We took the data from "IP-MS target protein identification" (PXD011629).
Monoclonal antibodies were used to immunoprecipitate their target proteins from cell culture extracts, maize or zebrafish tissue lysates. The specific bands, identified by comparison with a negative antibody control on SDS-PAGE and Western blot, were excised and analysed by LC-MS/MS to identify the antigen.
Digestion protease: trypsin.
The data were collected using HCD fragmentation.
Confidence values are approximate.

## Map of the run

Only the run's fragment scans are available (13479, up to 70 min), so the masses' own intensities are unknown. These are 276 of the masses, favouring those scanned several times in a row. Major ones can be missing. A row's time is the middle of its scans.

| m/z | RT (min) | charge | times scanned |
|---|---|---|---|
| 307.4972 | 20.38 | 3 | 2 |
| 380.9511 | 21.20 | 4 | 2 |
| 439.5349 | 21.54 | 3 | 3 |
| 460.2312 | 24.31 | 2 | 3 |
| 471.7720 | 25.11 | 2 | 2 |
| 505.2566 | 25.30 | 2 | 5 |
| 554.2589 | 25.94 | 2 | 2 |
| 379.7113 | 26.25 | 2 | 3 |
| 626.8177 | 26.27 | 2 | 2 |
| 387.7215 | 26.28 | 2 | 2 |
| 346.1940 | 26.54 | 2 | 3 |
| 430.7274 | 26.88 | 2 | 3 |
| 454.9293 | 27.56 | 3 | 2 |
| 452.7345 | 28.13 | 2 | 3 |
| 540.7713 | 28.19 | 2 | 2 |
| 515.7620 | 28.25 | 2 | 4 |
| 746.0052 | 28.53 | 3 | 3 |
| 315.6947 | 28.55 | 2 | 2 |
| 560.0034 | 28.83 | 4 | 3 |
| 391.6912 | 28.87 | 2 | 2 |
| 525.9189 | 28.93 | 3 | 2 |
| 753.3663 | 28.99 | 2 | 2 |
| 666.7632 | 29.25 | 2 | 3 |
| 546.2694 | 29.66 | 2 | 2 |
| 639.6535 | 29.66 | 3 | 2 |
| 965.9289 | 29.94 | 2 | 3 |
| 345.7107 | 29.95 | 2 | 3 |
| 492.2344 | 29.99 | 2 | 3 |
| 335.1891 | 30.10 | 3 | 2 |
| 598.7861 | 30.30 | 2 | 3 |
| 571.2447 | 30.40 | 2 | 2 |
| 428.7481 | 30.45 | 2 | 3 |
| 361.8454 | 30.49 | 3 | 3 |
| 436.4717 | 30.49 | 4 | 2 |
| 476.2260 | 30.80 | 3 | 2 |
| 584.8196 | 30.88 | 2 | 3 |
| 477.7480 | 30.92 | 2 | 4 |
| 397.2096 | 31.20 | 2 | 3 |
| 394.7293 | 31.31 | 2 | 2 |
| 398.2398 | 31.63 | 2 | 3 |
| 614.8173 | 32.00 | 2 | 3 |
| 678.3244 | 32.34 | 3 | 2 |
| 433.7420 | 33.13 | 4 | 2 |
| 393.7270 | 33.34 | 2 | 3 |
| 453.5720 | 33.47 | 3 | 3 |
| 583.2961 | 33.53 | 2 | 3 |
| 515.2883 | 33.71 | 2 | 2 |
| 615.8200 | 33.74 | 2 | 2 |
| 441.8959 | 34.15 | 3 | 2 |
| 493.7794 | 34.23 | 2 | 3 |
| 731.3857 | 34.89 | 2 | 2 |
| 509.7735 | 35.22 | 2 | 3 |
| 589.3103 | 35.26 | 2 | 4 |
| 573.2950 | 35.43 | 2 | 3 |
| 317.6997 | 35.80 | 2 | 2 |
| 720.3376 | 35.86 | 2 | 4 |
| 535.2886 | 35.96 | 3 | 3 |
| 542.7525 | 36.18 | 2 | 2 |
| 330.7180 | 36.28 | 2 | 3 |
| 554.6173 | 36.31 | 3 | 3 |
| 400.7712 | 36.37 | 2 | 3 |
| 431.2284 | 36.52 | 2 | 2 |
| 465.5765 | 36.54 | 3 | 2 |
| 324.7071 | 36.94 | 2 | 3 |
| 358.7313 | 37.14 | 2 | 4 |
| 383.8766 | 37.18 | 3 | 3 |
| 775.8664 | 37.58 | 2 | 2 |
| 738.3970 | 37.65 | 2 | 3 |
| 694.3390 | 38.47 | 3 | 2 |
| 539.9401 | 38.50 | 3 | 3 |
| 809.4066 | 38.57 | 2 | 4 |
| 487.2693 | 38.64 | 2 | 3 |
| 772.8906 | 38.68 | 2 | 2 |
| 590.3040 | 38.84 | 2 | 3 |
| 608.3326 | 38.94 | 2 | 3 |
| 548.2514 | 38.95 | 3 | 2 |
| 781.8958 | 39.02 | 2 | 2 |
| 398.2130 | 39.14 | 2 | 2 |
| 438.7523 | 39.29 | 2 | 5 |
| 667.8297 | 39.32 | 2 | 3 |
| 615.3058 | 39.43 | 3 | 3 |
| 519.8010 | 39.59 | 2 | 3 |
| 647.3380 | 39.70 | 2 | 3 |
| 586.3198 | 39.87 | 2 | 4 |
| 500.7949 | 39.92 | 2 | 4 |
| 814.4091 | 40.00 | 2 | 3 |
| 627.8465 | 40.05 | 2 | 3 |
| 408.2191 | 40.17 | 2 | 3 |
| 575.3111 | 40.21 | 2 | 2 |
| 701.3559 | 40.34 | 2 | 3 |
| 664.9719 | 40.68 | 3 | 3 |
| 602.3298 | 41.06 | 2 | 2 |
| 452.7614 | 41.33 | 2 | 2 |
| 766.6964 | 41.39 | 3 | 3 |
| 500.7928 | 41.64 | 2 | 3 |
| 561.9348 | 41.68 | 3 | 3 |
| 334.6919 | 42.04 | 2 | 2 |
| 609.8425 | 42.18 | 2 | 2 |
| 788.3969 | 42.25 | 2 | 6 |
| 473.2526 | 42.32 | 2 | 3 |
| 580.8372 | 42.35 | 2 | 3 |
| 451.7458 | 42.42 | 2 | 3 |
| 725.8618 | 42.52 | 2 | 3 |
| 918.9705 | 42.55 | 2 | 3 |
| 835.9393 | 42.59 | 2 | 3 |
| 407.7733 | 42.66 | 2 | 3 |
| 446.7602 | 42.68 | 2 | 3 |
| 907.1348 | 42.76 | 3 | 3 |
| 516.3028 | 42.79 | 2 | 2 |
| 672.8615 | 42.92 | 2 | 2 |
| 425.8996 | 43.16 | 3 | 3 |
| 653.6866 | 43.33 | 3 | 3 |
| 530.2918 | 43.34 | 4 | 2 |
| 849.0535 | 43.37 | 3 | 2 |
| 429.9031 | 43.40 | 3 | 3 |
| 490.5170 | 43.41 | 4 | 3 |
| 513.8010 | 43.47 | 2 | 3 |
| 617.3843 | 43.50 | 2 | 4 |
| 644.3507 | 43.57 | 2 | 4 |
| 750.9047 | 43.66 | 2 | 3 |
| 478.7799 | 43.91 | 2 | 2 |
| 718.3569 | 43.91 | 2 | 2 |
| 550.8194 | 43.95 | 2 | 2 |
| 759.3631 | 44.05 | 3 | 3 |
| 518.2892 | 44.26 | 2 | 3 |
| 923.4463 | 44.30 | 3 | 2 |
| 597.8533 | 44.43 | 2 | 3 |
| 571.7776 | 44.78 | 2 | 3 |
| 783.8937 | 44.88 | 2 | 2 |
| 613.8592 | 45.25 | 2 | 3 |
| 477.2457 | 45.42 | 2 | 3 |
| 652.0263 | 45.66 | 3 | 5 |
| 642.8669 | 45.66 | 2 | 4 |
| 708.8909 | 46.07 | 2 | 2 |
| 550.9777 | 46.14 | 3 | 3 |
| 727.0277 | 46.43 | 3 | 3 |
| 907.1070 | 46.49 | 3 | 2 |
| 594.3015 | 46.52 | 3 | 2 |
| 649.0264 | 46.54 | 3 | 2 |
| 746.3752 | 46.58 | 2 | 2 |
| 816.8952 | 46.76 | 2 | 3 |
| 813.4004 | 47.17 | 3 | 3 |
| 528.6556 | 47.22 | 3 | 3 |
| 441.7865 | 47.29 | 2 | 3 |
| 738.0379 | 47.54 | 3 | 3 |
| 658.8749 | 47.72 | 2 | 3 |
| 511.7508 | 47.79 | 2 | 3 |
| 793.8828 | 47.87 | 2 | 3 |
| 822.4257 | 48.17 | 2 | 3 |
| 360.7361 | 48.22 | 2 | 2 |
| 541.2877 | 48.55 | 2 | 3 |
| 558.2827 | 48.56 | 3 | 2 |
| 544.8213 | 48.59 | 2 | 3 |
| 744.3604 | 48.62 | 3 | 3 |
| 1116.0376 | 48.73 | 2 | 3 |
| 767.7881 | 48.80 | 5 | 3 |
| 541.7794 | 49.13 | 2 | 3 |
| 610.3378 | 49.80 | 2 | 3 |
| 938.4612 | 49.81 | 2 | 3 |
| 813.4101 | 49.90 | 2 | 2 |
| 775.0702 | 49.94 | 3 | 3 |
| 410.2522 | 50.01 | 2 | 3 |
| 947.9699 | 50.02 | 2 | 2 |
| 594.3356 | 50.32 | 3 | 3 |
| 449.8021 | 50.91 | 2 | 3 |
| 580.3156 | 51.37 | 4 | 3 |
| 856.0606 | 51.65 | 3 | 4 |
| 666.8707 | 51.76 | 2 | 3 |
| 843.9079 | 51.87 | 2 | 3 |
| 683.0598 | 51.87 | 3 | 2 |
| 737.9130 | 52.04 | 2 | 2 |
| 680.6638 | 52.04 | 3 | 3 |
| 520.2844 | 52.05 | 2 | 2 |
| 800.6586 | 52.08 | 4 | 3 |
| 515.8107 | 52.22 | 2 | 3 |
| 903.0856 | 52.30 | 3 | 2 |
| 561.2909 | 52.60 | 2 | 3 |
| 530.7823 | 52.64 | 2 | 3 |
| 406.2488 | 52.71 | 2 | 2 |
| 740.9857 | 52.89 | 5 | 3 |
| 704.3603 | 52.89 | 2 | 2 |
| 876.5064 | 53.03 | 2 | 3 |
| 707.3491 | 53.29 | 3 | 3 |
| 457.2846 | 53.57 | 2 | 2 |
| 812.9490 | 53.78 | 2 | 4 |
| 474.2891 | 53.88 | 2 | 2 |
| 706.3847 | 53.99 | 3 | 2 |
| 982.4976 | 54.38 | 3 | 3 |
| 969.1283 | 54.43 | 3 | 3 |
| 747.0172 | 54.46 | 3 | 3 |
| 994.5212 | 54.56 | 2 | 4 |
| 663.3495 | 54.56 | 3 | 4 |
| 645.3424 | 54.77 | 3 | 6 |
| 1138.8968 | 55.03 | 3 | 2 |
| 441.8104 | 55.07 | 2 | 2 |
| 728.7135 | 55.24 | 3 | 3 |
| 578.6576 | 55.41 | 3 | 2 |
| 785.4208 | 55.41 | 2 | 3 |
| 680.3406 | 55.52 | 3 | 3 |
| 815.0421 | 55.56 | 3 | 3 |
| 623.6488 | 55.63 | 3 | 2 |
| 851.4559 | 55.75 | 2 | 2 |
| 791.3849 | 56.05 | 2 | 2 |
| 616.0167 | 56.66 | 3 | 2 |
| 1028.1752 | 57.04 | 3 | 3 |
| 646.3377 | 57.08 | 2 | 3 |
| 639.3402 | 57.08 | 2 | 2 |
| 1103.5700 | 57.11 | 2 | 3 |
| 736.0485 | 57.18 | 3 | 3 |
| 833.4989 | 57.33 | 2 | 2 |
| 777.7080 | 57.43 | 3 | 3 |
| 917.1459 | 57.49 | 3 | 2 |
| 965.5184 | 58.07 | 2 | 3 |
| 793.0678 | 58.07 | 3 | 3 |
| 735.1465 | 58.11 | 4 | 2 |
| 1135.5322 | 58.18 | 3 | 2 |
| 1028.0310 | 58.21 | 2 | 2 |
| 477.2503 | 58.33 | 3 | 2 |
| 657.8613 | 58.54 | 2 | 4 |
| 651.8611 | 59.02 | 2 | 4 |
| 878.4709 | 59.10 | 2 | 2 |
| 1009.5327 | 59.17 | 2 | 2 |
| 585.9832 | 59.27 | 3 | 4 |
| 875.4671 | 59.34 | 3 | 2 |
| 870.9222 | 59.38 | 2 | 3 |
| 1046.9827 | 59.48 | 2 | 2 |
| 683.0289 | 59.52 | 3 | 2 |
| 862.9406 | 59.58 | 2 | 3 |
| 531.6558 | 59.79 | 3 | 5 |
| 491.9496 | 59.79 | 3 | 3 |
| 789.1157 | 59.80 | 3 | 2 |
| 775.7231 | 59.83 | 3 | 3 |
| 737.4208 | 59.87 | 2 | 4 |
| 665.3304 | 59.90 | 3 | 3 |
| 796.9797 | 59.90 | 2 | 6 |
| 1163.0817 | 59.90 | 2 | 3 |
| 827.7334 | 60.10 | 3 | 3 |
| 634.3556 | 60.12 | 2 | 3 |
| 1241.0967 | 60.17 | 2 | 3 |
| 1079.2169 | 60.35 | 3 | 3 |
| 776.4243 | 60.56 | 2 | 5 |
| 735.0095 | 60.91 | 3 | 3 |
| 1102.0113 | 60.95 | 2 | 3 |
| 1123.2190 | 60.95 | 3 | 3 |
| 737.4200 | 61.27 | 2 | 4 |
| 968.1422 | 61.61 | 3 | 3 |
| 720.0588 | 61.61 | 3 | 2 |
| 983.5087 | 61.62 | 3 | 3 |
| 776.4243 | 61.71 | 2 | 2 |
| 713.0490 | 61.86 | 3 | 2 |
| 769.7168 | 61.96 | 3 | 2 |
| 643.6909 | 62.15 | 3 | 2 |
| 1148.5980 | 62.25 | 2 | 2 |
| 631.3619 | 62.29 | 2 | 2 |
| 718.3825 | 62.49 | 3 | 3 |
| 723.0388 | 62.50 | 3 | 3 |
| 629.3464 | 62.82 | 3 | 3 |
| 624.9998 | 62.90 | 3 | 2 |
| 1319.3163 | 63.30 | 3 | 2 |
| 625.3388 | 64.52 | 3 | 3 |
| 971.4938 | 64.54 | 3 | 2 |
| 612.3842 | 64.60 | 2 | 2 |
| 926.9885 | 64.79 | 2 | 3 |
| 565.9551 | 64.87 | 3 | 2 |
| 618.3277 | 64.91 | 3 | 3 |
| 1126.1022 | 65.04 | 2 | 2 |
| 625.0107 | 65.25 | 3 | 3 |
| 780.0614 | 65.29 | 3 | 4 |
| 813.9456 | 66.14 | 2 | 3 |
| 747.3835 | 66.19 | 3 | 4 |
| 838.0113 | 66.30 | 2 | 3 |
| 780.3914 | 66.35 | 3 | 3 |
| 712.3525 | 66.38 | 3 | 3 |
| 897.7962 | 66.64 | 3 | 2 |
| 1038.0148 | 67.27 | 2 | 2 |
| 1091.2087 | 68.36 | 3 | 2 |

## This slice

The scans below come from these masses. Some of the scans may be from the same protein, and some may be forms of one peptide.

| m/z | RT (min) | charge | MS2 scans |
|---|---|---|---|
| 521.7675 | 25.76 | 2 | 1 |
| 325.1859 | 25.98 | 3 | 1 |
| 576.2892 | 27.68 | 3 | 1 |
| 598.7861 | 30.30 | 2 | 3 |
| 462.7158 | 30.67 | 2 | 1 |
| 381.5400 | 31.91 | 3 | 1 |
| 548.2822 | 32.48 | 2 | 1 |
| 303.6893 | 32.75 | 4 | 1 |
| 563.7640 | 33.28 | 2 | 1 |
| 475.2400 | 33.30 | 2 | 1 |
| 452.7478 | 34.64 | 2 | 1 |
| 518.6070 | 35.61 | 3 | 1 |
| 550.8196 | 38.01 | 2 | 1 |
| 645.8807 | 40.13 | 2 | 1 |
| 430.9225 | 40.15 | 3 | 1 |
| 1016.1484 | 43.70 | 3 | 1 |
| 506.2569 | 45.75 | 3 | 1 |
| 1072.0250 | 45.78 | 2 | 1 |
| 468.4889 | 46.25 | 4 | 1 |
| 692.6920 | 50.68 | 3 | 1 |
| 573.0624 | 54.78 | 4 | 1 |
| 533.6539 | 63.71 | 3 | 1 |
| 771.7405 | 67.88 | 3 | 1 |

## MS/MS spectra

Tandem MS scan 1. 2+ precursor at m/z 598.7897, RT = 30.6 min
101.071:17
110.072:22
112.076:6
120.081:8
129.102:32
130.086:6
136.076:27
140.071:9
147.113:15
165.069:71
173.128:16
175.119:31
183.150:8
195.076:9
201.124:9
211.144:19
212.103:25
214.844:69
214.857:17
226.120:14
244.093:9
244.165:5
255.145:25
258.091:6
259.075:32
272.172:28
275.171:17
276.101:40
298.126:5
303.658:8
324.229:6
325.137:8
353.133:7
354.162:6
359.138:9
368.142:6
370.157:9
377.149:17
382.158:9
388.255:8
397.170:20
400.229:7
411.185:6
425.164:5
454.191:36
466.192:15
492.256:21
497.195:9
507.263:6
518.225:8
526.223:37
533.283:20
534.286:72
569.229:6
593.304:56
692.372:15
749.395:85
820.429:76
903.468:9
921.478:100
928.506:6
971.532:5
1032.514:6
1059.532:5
Labelled peaks:
- y1 +R, 175.119
- y2 +P, 272.172
- y4 +GY, 492.256
- y5 +T, 593.304
- y6 +V, 692.372
- y7 +G, 749.395
- y8 +A, 820.429
- y9 +T, 921.478
- b2 +M[Oxidation]Q, 276.101
- b3 +T, 377.149
- y2-NH3, 255.145
- y9-H2O, 903.468
- y10-NH3, 1032.514
- b2-CH4SO, 212.103
- b2-H2O, 258.091
- b2-NH3, 259.075
- b3-H2O, 359.138
- internal VT-CO, 173.128
- internal VT, 201.124
- immonium Q, 101.071
- immonium Y, 136.076
Peptide: M[Oxidation]QTAGVTGYPR
Posterior probability: 99%

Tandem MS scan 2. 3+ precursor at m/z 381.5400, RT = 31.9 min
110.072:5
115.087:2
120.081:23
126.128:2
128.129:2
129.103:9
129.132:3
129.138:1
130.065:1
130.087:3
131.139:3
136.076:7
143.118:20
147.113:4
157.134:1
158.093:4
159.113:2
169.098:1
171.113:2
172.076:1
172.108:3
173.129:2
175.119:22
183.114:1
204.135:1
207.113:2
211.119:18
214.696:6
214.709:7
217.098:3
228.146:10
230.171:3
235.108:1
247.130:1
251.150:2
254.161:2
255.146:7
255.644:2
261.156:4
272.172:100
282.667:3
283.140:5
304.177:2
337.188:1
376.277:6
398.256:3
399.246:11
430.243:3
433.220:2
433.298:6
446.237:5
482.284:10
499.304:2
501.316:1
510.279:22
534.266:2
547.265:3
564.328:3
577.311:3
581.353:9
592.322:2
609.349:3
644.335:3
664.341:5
Labelled peaks:
- y1 +R, 175.119
- y2 +P, 272.172
- y4 +FD, 534.266
- b2 +AR, 228.146
- b5 +PGQ, 510.279
- b5²⁺, 255.644
- b6 +V, 609.349
- y1-NH3, 158.093
- y2-H2O, 254.161
- y2-NH3, 255.146
- b2-NH3, 211.119
- b5-NH3²⁺, 247.130
- b6-NH3, 592.322
- a5, 482.284
- a6, 581.353
- internal PGQ, 283.140
- immonium F, 120.081
Peptide: ARPGQVFDPR
Posterior probability: 99%

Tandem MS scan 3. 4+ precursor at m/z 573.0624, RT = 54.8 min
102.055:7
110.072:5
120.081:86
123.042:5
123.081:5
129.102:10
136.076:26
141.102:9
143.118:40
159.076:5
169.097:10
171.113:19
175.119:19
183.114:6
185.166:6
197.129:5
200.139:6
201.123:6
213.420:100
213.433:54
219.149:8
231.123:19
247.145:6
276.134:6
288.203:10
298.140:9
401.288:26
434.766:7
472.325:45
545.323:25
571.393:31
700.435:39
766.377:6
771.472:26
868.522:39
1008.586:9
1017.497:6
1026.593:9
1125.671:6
Labelled peaks:
- y1 +R, 175.119
- y2 +I, 288.203
- y3 +L, 401.288
- y4 +A, 472.325
- y5 +V, 571.393
- y6 +E, 700.435
- y7 +A, 771.472
- y8 +P, 868.522
- y8²⁺, 434.766
- y10 +GT, 1026.593
- y11 +V, 1125.671
- b2 +AV, 171.113
- b12, 1017.497
- y10-H2O, 1008.586
- a2, 143.118
- internal PA-CO, 141.102
- internal TG, 159.076
- internal PA, 169.097
- internal FV-CO, 219.149
- internal FV, 247.145
- internal GAF, 276.134
- internal PAE, 298.140
- immonium E, 102.055
- immonium F, 120.081
Peptide: AVIGM[Oxidation]TAGATGAFVGTPAEVALIR
Posterior probability: 99%

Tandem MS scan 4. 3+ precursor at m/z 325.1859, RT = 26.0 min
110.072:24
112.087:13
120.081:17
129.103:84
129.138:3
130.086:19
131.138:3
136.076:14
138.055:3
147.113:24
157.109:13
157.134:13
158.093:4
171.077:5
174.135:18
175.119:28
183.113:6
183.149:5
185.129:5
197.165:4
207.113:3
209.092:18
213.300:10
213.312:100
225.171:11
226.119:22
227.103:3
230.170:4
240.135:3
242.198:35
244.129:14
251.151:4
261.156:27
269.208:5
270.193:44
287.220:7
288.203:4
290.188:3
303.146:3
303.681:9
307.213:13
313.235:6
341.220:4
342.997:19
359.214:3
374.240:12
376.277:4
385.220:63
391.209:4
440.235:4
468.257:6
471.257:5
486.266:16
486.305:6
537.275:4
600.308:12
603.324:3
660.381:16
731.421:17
Labelled peaks:
- y1 +K, 147.113
- y2 +N, 261.156
- y3 +L, 374.240
- b2 +RI, 270.193
- b3 +D, 385.220
- b4 +T, 486.266
- b5 +N, 600.308
- y1-H2O, 129.103
- y1-NH3, 130.086
- y2-NH3, 244.129
- y4-NH3, 471.257
- b4-H2O, 468.257
- a2, 242.198
- immonium R-NH3, 112.087
Peptide: RIDTNLNK
Posterior probability: 99%

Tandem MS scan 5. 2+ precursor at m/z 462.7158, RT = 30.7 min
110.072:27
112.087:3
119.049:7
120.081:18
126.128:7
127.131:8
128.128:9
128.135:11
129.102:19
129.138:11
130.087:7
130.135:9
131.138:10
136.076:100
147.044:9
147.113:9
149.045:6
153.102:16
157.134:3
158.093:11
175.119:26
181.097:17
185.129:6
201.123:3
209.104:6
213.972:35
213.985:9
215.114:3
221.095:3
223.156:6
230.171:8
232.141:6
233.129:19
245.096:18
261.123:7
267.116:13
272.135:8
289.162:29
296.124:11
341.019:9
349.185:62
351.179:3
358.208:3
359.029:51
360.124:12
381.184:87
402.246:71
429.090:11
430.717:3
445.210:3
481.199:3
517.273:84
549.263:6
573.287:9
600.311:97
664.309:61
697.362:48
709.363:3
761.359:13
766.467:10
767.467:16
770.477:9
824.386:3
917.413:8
Labelled peaks:
- y1 +R, 175.119
- y2 +G, 232.141
- y3 +G, 289.162
- y4 +L, 402.246
- y5 +D, 517.273
- y6 +M[Oxidation], 664.309
- y7 +P, 761.359
- y7²⁺, 381.184
- b2 +YP, 261.123
- y1-NH3, 158.093
- y2-NH3, 215.114
- y3-NH3, 272.135
- y6-CH4SO, 600.311
- y7-CH4SO, 697.362
- y7-CH4SO²⁺, 349.185
- a2, 233.129
- parent-CH4SO²⁺, 430.717
- internal PM[Oxidation], 245.096
- internal PM[Oxidation]D, 360.124
- immonium R-NH3, 112.087
- immonium Y, 136.076
Peptide: YPM[Oxidation]DLGGR
Posterior probability: 99%

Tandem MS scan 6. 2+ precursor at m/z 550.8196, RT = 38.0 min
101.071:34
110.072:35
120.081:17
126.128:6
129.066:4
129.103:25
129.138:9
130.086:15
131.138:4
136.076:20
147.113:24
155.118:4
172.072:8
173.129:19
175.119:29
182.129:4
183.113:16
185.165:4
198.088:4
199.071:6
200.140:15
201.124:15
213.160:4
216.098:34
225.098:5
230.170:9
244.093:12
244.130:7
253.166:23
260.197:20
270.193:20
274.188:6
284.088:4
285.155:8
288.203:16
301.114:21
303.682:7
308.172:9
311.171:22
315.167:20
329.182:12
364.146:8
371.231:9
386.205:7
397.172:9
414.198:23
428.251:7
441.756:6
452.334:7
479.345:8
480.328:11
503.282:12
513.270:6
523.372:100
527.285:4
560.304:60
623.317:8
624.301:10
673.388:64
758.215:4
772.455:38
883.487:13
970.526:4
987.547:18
Labelled peaks:
- y1 +K, 147.113
- y2 +I, 260.197
- y4 +NE, 503.282
- y5 +G, 560.304
- y6 +L, 673.388
- y7 +V, 772.455
- y9 +SQ, 987.547
- b2 +IS, 201.124
- b3 +Q, 329.182
- b4 +V, 428.251
- y1-H2O, 129.103
- y1-NH3, 130.086
- y3-H2O, 371.231
- y8-NH3, 883.487
- y8-H2O²⁺, 441.756
- y9-NH3, 970.526
- b2-H2O, 183.113
- b3-H2O, 311.171
- a2, 173.129
- internal LGN, 285.155
- internal GNE, 301.114
- internal SQV, 315.167
- internal LGNE, 414.198
- immonium Q, 101.071
Peptide: ISQVLGNEIK
Posterior probability: 99%

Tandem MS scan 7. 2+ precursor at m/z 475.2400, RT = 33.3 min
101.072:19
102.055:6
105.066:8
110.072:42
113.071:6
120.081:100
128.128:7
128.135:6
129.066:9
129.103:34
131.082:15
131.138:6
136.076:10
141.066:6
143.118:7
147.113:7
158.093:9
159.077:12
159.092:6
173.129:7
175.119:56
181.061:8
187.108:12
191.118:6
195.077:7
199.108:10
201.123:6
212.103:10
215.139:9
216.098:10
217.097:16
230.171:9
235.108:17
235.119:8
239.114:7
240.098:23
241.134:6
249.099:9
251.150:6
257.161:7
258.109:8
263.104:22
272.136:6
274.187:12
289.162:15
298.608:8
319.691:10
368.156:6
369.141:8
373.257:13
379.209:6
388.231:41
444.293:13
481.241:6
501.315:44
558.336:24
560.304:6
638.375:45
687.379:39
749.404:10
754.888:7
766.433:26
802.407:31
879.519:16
Labelled peaks:
- y1 +R, 175.119
- y2 +V, 274.187
- y3 +V, 373.257
- y4 +A, 444.293
- y5 +N, 558.336
- y6 +E, 687.379
- y7 +D, 802.407
- b2 +FD, 263.104
- y1-NH3, 158.093
- y2-NH3, 257.161
- a2, 235.108
- immonium E, 102.055
- immonium F, 120.081
Peptide: FDENAVVR
Posterior probability: 99%
Probable co-eluting peptide: ASQQEIQHIVNR, charge 3, m/z 474.92; its peaks: b2 159.077, y2 289.162, y3 388.231, y4 501.315, y5 638.375, y6 766.433, y7 879.519

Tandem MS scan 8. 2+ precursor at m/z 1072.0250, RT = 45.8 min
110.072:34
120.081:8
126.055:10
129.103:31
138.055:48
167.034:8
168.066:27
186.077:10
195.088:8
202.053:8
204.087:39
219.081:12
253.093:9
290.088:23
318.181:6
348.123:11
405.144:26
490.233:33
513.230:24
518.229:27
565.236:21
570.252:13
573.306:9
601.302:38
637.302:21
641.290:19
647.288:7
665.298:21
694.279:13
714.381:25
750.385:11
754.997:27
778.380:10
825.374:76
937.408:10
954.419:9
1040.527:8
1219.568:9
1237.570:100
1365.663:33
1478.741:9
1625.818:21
Labelled peaks:
- y4, 513.230
- y5 +G, 570.252
- y6 +A, 641.290
- y8 +PS, 825.374
- y9 +E, 954.419
- y12 +PSV, 1237.570
- y13 +K, 1365.663
- y14 +I, 1478.741
- y15 +F, 1625.818
- b2 +AM[Oxidation], 219.081
- b3 +E, 348.123
- b4 +G, 405.144
- b5 +I, 518.229
- b6 +F, 665.298
- b7 +I, 778.380
- y12-H2O, 1219.568
- b6-CH4SO, 601.302
- b6-H2O, 647.288
- b7-CH4SO, 714.381
- a5, 490.233
- a6, 637.302
- a7, 750.385
- internal GH, 195.088
- internal HD, 253.093
- internal GIF, 318.181
- internal PSAGHD, 565.236
- immonium H, 110.072
- immonium F, 120.081
Peptide: AM[Oxidation]EGIFIKPSVEPSAGHDEL
Posterior probability: 99%

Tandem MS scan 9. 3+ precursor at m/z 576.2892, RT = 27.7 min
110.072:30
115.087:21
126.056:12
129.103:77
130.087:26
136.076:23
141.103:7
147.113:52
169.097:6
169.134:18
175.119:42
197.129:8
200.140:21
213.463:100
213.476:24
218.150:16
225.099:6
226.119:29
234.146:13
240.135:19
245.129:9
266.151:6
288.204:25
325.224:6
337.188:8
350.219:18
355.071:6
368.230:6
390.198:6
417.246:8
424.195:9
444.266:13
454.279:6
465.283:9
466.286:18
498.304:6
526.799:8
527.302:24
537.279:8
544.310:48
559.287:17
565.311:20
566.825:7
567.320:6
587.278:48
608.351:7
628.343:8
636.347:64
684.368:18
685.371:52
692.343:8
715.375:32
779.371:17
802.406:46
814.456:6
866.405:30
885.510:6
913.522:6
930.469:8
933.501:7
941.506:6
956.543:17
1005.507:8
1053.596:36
Labelled peaks:
- y1 +R, 175.119
- y2 +I, 288.204
- y3 +E, 417.246
- y5 +M[Oxidation]Q, 692.343
- y6 +S, 779.371
- y7 +S, 866.405
- b3 +VLH, 350.219
- b5 +SQ, 565.311
- b6 +A, 636.347
- y5-CH4SO, 628.343
- y6-CH4SO, 715.375
- y7-CH4SO, 802.406
- y8-CH4SO, 930.469
- a6, 608.351
- internal HSQA, 424.195
- immonium H, 110.072
Peptide: VLHSQAPQSSM[Oxidation]QEIR
Posterior probability: 99%

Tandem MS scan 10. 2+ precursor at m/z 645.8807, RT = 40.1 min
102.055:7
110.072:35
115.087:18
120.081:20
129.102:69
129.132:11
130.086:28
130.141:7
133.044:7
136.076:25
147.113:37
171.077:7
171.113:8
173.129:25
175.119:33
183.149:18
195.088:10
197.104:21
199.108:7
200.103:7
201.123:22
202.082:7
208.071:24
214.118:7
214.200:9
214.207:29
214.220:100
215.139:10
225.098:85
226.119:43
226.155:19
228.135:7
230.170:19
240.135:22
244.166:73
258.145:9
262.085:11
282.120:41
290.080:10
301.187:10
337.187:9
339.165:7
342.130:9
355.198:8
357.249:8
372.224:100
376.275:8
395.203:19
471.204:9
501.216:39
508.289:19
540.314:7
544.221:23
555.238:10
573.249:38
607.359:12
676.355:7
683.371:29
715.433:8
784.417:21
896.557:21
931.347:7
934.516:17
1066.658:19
Labelled peaks:
- y1 +K, 147.113
- y2 +P, 244.166
- y3 +L, 357.249
- y8, 896.557
- y10 +GL, 1066.658
- b2 +SH, 225.098
- b3 +G, 282.120
- b4 +L, 395.203
- b5 +L, 508.289
- b6 +V, 607.359
- b9 +QQA, 934.516
- y1-H2O, 129.102
- y1-NH3, 130.086
- y2-H2O, 226.155
- a2, 197.104
- immonium H, 110.072
Peptide: SHGLLVQQALPK
Posterior probability: 99%

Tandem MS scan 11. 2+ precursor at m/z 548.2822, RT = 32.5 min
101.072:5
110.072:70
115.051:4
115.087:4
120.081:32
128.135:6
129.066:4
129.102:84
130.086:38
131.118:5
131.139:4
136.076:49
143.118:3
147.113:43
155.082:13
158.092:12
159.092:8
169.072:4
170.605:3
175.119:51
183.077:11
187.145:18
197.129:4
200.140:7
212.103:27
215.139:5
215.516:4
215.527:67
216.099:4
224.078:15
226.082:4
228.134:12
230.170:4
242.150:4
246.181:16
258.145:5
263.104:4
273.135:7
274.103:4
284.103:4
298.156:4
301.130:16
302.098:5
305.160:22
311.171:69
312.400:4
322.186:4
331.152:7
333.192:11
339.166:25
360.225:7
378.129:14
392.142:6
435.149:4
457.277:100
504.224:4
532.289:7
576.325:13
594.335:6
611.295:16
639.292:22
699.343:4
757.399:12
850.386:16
Labelled peaks:
- y1 +K, 147.113
- y2 +V, 246.181
- y3 +N, 360.225
- y4 +P, 457.277
- y5 +H, 594.335
- y6 +Y, 757.399
- b2 +[Gln->pyro-Glu]-QA, 183.077
- b4 +GV, 339.166
- b6 +YH, 639.292
- b8 +PN, 850.386
- y1-H2O, 129.102
- y1-NH3, 130.086
- a2, 155.082
- a3, 212.103
- a4, 311.171
- a6, 611.295
- internal AG, 129.066
- internal AGV, 228.134
- internal YH-CO, 273.135
- internal YH, 301.130
- immonium Q, 101.072
- immonium H, 110.072
- immonium Y, 136.076
Peptide: [Gln->pyro-Glu]-QAGVYHPNVK
Posterior probability: 99%

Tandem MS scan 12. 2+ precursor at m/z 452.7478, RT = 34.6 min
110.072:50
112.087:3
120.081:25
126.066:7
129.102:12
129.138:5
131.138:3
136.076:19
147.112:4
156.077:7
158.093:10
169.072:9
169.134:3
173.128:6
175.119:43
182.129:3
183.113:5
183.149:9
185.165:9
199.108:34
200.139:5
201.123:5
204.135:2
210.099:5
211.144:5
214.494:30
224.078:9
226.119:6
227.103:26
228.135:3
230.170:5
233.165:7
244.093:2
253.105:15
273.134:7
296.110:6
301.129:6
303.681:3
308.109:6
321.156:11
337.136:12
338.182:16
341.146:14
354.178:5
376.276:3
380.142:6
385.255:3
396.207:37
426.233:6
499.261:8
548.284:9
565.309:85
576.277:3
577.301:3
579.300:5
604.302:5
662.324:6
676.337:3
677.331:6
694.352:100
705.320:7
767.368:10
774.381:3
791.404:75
Labelled peaks:
- y1 +R, 175.119
- y2 +Y, 338.182
- y4 +NI, 565.309
- y5 +E, 694.352
- y6 +P, 791.404
- y6²⁺, 396.207
- b2 +IP, 211.144
- y1-NH3, 158.093
- y2-NH3, 321.156
- y4-NH3, 548.284
- y5-H2O, 676.337
- y5-NH3, 677.331
- y6-NH3, 774.381
- a2, 183.149
- internal PE-CO, 199.108
- internal NI-CO, 200.139
- internal PE, 227.103
- internal NI, 228.135
- internal EN, 244.093
- internal PEN, 341.146
- immonium R-NH3, 112.087
- immonium Y, 136.076
Peptide: IPENIYR
Posterior probability: 99%

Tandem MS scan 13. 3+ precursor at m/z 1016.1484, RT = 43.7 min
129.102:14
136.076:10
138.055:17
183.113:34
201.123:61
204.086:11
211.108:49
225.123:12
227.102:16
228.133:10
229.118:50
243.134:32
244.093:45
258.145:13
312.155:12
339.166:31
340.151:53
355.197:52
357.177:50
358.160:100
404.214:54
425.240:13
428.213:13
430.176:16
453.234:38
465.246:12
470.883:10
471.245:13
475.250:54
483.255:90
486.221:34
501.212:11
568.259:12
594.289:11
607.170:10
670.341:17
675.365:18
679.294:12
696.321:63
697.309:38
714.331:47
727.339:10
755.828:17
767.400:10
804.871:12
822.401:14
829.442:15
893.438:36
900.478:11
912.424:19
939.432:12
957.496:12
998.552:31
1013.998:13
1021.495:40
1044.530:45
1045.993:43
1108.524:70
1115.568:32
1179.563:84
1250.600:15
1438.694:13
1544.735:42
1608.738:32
Labelled peaks:
- y4, 404.214
- y5 +A, 475.250
- y7 +SL, 675.365
- y8 +M[Oxidation], 822.401
- y9 +A, 893.438
- y11 +GA, 1021.495
- y12 +S, 1108.524
- y13 +A, 1179.563
- y14 +A, 1250.600
- y17 +PM[Oxidation]N, 1608.738
- y17²⁺, 804.871
- y21²⁺, 1045.993
- b2 +EV, 229.118
- b3 +E, 358.160
- b4 +L, 471.245
- b6 +NE, 714.331
- b12, 1438.694
- y1-H2O, 129.102
- y2-H2O, 258.145
- y9-CH4SO, 829.442
- y10-CH4SO, 900.478
- y11-CH4SO, 957.496
- y12-CH4SO, 1044.530
- y13-CH4SO, 1115.568
- y17-CH4SO, 1544.735
- y21-CH4SO²⁺, 1013.998
- b2-H2O, 211.108
- b3-H2O, 340.151
- b4-H2O, 453.234
- b5-NH3, 568.259
- b6-H2O, 696.321
- b6-NH3, 697.309
- b8-NH3, 939.432
- a2, 201.123
- internal EL-H2O, 225.123
- internal EP, 227.102
- internal LN, 228.133
- internal EL, 243.134
- internal NE, 244.093
- internal ELN-H2O, 339.166
- internal PEK, 355.197
- internal ELN, 357.177
- internal PM[Oxidation]NA, 430.176
- internal PEKQ, 483.255
- internal ELNE, 486.221
- internal PM[Oxidation]NAA, 501.212
- internal PEKQPM[Oxidation], 727.339
Peptide: EVELNELEPEKQPM[Oxidation]NAASGAAM[Oxidation]SLAGAEK
Posterior probability: 99%

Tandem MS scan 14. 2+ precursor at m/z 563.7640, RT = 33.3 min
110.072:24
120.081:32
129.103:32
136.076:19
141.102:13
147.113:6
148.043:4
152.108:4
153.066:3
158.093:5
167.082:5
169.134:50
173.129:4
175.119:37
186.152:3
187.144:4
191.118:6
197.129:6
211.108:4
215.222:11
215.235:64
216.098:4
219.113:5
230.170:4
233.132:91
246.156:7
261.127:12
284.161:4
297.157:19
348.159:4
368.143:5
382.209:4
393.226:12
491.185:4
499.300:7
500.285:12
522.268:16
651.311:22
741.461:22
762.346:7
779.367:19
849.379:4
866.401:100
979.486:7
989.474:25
Labelled peaks:
- y1 +R, 175.119
- y2 +A, 246.156
- y3 +F, 393.226
- y4 +E, 522.268
- y5 +E, 651.311
- y6 +Q, 779.367
- y7 +S, 866.401
- y8 +I, 979.486
- b2 +M[Oxidation]I, 261.127
- b3 +S, 348.159
- y1-NH3, 158.093
- y6-NH3, 762.346
- y7-NH3, 849.379
- b2-CH4SO, 197.129
- b3-CH4SO, 284.161
- a2, 233.132
- internal FA-CO, 191.118
- internal SQ, 216.098
- internal FA, 219.113
- immonium F, 120.081
Peptide: M[Oxidation]ISQEEFAR
Posterior probability: 99%

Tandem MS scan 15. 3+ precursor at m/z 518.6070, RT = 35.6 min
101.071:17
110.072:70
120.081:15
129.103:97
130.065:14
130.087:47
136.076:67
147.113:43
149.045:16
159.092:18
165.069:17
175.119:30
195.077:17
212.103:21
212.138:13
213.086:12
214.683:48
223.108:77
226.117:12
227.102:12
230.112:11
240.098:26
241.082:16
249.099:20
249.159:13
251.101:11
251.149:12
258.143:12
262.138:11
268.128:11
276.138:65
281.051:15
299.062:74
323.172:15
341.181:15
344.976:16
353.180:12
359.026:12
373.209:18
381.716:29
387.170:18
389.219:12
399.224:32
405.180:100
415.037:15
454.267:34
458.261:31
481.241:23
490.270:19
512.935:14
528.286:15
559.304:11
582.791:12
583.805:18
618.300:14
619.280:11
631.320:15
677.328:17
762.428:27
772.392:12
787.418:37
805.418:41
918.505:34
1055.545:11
Labelled peaks:
- y1 +K, 147.113
- y3 +PE, 373.209
- y6 +FRE, 805.418
- y7 +L, 918.505
- y8²⁺ +H, 528.286
- y1-H2O, 129.103
- y1-NH3, 130.087
- y2-H2O, 258.143
- y6-H2O, 787.418
- y9-NH3²⁺, 583.805
- b2-H2O, 240.098
- b2-NH3, 241.082
- b3-H2O, 353.180
- b4-H2O, 481.241
- b5-H2O, 618.300
- b5-NH3, 619.280
- b9-NH3²⁺, 582.791
- b10-NH3²⁺, 631.320
- a1, 101.071
- a2, 230.112
- parent-NH3³⁺, 512.935
- immonium H, 110.072
- immonium F, 120.081
Peptide: QEIQHLFREPEK
Posterior probability: 90%

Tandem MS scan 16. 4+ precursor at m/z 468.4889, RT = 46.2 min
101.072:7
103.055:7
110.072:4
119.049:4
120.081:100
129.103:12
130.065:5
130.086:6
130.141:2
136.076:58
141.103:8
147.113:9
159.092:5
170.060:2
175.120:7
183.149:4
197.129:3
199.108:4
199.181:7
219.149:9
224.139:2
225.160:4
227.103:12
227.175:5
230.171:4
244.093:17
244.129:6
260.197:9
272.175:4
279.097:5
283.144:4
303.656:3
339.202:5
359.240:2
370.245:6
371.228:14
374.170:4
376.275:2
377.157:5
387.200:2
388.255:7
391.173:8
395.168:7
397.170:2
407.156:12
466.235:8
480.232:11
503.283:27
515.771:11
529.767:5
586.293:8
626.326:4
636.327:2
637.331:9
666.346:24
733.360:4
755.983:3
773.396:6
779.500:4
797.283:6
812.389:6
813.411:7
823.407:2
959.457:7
Labelled peaks:
- y1 +K, 147.113
- y2 +L, 260.197
- y3 +Q, 388.255
- y4 +D, 503.283
- y5 +Y, 666.346
- y6 +F, 813.411
- b5, 586.293
- b7 +PE, 812.389
- b8 +F, 959.457
- b8²⁺, 480.232
- b9²⁺ +V, 529.767
- y1-H2O, 129.103
- y1-NH3, 130.086
- y3-H2O, 370.245
- y3-NH3, 371.228
- internal PE-CO, 199.108
- internal PE, 227.103
- internal DQ, 244.093
- internal DK, 244.129
- internal YD, 279.097
- internal PEF, 374.170
- internal YDQ, 407.156
- immonium Q, 101.072
- immonium F, 120.081
- immonium Y, 136.076
Peptide: ADKRDPEFVFYDQLK
Posterior probability: 99%

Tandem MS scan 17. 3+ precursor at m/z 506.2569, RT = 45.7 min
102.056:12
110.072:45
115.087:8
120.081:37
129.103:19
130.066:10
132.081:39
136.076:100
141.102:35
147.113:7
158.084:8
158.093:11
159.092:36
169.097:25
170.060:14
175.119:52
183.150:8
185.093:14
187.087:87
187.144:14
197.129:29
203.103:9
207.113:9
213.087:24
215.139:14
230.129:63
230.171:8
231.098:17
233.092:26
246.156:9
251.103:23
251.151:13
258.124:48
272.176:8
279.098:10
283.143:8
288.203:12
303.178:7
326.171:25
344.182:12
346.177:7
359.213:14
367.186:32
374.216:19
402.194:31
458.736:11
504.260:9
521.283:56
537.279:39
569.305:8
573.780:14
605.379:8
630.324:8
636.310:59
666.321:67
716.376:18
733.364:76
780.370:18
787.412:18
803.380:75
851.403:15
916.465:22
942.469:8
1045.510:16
Labelled peaks:
- y1 +R, 175.119
- y2 +Q, 303.178
- y3 +A, 374.216
- y4 +Y, 537.279
- y5 +E, 666.321
- y6 +H, 803.380
- y6²⁺, 402.194
- y7 +I, 916.465
- y7²⁺, 458.736
- y8 +E, 1045.510
- y9²⁺ +T, 573.780
- y10²⁺ +L, 630.324
- b2 +AW, 258.124
- y1-NH3, 158.093
- a2, 230.129
- internal LT-CO, 187.144
- internal LT-H2O, 197.129
- internal TE-CO, 203.103
- internal TE-H2O, 213.087
- internal LT, 215.139
- internal TE, 231.098
- internal IH, 251.151
- internal LTE-H2O, 326.171
- internal LTE, 344.182
- immonium E, 102.056
- immonium H, 110.072
- immonium Y, 136.076
- immonium W, 159.092
Peptide: AWLTEIHEYAQR
Posterior probability: 99%

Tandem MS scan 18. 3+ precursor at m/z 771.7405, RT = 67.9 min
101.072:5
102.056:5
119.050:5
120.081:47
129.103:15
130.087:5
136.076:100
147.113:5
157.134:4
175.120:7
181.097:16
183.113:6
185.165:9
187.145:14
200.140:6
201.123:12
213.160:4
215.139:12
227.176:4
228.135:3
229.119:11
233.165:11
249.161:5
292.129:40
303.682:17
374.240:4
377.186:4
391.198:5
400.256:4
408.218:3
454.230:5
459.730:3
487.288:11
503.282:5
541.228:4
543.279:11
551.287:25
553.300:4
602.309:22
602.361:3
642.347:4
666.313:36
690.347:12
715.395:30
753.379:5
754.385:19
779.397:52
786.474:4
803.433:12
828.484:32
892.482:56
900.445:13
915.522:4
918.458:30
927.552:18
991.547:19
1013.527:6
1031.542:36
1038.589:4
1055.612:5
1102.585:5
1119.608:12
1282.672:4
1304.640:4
Labelled peaks:
- y1 +K, 147.113
- y5, 551.287
- y6 +D, 666.313
- y7 +I, 779.397
- y8 +L, 892.482
- y9 +V, 991.547
- y10 +Q, 1119.608
- y11 +Y, 1282.672
- b2 +EV, 229.119
- b6, 642.347
- b8 +EF, 918.458
- b8²⁺, 459.730
- b9 +L, 1031.542
- y1-H2O, 129.103
- y1-NH3, 130.087
- y4-CH4SO, 400.256
- y5-CH4SO, 487.288
- y7-CH4SO, 715.395
- y8-CH4SO, 828.484
- y9-CH4SO, 927.552
- y10-CH4SO, 1055.612
- y10-NH3, 1102.585
- b4-H2O, 454.230
- b5-H2O, 553.300
- b7-H2O, 753.379
- b8-H2O, 900.445
- b9-H2O, 1013.527
- a1, 102.056
- a2, 201.123
- internal VL-CO, 185.165
- internal QV-CO, 200.140
- internal VL, 213.160
- internal LI, 227.176
- internal QV, 228.135
- internal YQ, 292.129
- internal YQV, 391.198
- immonium Q, 101.072
- immonium F, 120.081
- immonium Y, 136.076
Peptide: EVKDVAEFLYQVLIDSM[Oxidation]GLK
Posterior probability: 99%

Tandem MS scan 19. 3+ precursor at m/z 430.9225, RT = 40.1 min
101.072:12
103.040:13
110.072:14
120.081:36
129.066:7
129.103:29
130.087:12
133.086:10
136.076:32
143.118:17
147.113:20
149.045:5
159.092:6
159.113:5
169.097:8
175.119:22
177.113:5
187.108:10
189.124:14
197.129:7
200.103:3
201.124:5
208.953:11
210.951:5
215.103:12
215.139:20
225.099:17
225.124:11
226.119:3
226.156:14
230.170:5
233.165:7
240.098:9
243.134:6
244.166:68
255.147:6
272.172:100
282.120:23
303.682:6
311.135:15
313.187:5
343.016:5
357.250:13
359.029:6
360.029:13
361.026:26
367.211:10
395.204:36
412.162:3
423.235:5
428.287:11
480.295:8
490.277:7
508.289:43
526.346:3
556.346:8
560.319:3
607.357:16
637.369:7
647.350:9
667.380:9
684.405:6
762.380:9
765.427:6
The same neutral mass as scan 10, in a different charge state and at about the same time. Shared peaks include that scan's b2, b3, b4, b5, b6, y1, y2 and y3.
Labelled peaks:
- y1 +K, 147.113
- y2 +P, 244.166
- y3 +L, 357.250
- y4 +A, 428.287
- y5 +Q, 556.346
- y6 +Q, 684.405
- b2 +SH, 225.099
- b3 +G, 282.120
- b4 +L, 395.204
- b5 +L, 508.289
- b6 +V, 607.357
- y1-H2O, 129.103
- y1-NH3, 130.087
- y2-H2O, 226.156
- y6-NH3, 667.380
- b5-H2O, 490.277
- b8-H2O²⁺, 423.235
- a4, 367.211
- a5, 480.295
- internal QAL, 313.187
- immonium Q, 101.072
- immonium H, 110.072
Peptide: SHGLLVQQALPK
Posterior probability: 99%

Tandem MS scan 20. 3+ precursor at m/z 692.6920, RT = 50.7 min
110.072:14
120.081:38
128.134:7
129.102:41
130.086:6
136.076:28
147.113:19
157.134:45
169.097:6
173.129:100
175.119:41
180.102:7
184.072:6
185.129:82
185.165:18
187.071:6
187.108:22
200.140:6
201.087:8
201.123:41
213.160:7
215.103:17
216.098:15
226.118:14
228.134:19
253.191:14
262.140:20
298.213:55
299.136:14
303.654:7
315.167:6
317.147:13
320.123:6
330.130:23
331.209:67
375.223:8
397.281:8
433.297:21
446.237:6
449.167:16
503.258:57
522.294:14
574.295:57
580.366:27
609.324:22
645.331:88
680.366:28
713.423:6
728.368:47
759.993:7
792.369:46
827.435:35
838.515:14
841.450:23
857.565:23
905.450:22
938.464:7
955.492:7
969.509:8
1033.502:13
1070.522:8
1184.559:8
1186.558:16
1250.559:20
Labelled peaks:
- y1 +R, 175.119
- y3 +GV, 331.209
- y4 +D, 446.237
- y5 +G, 503.258
- y6 +A, 574.295
- y7 +A, 645.331
- y8 +M[Oxidation], 792.369
- y9 +L, 905.450
- y11 +GA, 1033.502
- y13 +GC[Carbamidomethyl], 1250.559
- b2 +AL, 185.129
- b3 +L, 298.213
- b4 +V, 397.281
- b7 +TNT, 713.423
- y8-CH4SO, 728.368
- y9-CH4SO, 841.450
- y11-CH4SO, 969.509
- y13-CH4SO, 1186.558
- a2, 157.134
- internal LV-CO, 185.165
- internal LV, 213.160
- internal TN, 216.098
- internal TNT-H2O, 299.136
- internal TNT, 317.147
Peptide: ALLVTNTLGC[Carbamidomethyl]GALM[Oxidation]AAGDGVR
Posterior probability: 99%
Probable co-eluting peptide: SLNNQFASFIDK, charge 2, m/z 692.35; its peaks: y1 147.113, b2 201.123, y2 262.140, b3 315.167, y3 375.223, y4 522.294, y5 609.324, y6 680.366, y7 827.435, y8 955.492

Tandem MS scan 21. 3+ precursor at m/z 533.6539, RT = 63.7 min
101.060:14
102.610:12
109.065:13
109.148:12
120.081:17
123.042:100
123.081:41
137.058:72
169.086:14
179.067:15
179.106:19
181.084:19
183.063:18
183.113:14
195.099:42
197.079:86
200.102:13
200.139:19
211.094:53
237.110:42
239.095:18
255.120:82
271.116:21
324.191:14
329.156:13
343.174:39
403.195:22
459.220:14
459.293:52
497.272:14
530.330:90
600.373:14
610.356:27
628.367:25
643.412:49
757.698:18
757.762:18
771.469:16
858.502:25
Labelled peaks:
- y5, 459.293
- y6 +A, 530.330
- y7 +L, 643.412
- y9 +GA, 771.469
- y10 +S, 858.502
- b6, 628.367
- b3-NH3, 324.191
- b5-H2O, 497.272
- b6-H2O, 610.356
- a2, 200.139
- a6, 600.373
- internal AGA, 200.102
Peptide: QVLSSLLSGALAGALAK
Posterior probability: 90%

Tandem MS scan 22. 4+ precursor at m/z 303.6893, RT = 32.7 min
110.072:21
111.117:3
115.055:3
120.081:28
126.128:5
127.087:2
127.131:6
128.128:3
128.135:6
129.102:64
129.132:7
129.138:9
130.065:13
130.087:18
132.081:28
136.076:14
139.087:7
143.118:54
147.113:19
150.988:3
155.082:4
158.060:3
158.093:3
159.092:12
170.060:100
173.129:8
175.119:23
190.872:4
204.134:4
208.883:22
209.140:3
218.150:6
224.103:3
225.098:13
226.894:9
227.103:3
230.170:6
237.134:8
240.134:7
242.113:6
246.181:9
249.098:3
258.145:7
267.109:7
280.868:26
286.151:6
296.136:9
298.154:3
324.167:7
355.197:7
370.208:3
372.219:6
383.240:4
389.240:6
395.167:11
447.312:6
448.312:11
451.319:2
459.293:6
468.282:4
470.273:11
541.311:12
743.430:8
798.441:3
Labelled peaks:
- y1 +K, 147.113
- y3 +LE, 389.240
- y6 +PEK, 743.430
- y6²⁺, 372.219
- y1-H2O, 129.102
- y1-NH3, 130.087
- y2-H2O, 258.145
- a2, 143.118
Peptide: GLGLKPEKLEK
Posterior probability: 90%

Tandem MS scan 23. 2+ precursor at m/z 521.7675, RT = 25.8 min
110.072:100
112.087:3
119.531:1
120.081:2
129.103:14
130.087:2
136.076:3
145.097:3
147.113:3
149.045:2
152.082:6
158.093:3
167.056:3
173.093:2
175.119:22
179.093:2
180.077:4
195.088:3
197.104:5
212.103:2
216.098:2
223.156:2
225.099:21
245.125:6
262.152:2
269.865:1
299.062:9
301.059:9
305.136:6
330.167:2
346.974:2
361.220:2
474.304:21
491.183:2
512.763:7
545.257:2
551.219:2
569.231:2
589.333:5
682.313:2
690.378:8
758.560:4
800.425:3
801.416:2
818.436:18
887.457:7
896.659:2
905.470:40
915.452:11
Labelled peaks:
- y1 +R, 175.119
- y2 +S, 262.152
- y3 +V, 361.220
- y4 +L, 474.304
- y5 +D, 589.333
- y6 +T, 690.378
- y7 +Q, 818.436
- y8 +S, 905.470
- b2 +HS, 225.099
- b5 +QTD, 569.231
- b6 +L, 682.313
- y1-NH3, 158.093
- y2-NH3, 245.125
- y7-H2O, 800.425
- y7-NH3, 801.416
- y8-H2O, 887.457
- b5-H2O, 551.219
- a2, 197.104
- parent-H2O²⁺, 512.763
- internal SQ, 216.098
- internal TDL, 330.167
- immonium H, 110.072
- immonium R-NH3, 112.087
Peptide: HSQTDLVSR
Posterior probability: 99%

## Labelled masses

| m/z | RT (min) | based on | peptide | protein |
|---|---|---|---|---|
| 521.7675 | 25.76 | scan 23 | HSQTDLVSR | TP53I11 |
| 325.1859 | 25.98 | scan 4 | RIDTNLNK | SDHB |
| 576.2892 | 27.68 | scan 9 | VLHSQAPQSSM[Oxidation]QEIR | ADCK1 |
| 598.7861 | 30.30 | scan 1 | M[Oxidation]QTAGVTGYPR | SLC25A42 |
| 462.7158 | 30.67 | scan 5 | YPM[Oxidation]DLGGR | DERL1 |
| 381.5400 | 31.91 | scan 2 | ARPGQVFDPR | MPV17L2 |
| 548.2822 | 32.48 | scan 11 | [Gln->pyro-Glu]-QAGVYHPNVK | NT5C3A (or a close relative) |
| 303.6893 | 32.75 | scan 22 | GLGLKPEKLEK | LPCAT1 |
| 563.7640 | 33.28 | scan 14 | M[Oxidation]ISQEEFAR | LPCAT4 |
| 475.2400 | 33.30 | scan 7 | FDENAVVR | LGALS9 (or a close relative) |
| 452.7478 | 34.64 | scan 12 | IPENIYR | LRPPRC |
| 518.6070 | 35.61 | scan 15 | QEIQHLFREPEK | RPN2 |
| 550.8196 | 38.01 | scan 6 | ISQVLGNEIK | TP53I11 |
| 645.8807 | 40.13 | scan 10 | SHGLLVQQALPK | NT5C3A |
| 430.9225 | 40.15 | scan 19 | SHGLLVQQALPK | NT5C3A |
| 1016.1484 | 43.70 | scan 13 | EVELNELEPEKQPM[Oxidation]NAASGAAM[Oxidation]SLAGAEK | SLC3A2 |
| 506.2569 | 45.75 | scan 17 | AWLTEIHEYAQR | RAB37 |
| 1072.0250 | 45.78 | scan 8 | AM[Oxidation]EGIFIKPSVEPSAGHDEL | SDF2L1 |
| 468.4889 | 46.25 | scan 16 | ADKRDPEFVFYDQLK | NCLN |
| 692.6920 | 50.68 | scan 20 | ALLVTNTLGC[Carbamidomethyl]GALM[Oxidation]AAGDGVR | MPV17L2 |
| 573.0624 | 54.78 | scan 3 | AVIGM[Oxidation]TAGATGAFVGTPAEVALIR | SLC25A11 |
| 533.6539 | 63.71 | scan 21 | QVLSSLLSGALAGALAK | SLC25A42 |
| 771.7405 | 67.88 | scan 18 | EVKDVAEFLYQVLIDSM[Oxidation]GLK | SRPRB |

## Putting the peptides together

- Scans 1 and 21: 2 peptides of Mitochondrial coenzyme A transporter SLC25A42 (SLC25A42, Q86VD7, Homo sapiens). These scans cover residues 32-48 and 254-264 of its 318 residues.
- Scans 2 and 20: 2 peptides of Mpv17-like protein 2 (MPV17L2, Q567V2, Homo sapiens). These scans cover residues 24-44 and 51-60 of its 206 residues.
- Scans 6 and 23: 2 peptides of Tumor protein p53-inducible protein 11 (TP53I11, O14683, Homo sapiens). These scans cover residues 13-21 and 44-53 of its 189 residues.
- Scans 10, 11 and 19: 2 peptides of Cytosolic 5'-nucleotidase 3A (NT5C3A, Q9H0P0, Homo sapiens). These scans cover residues 156-167 and 216-225 of its 336 residues. 1 of the peptides could also come from a close relative.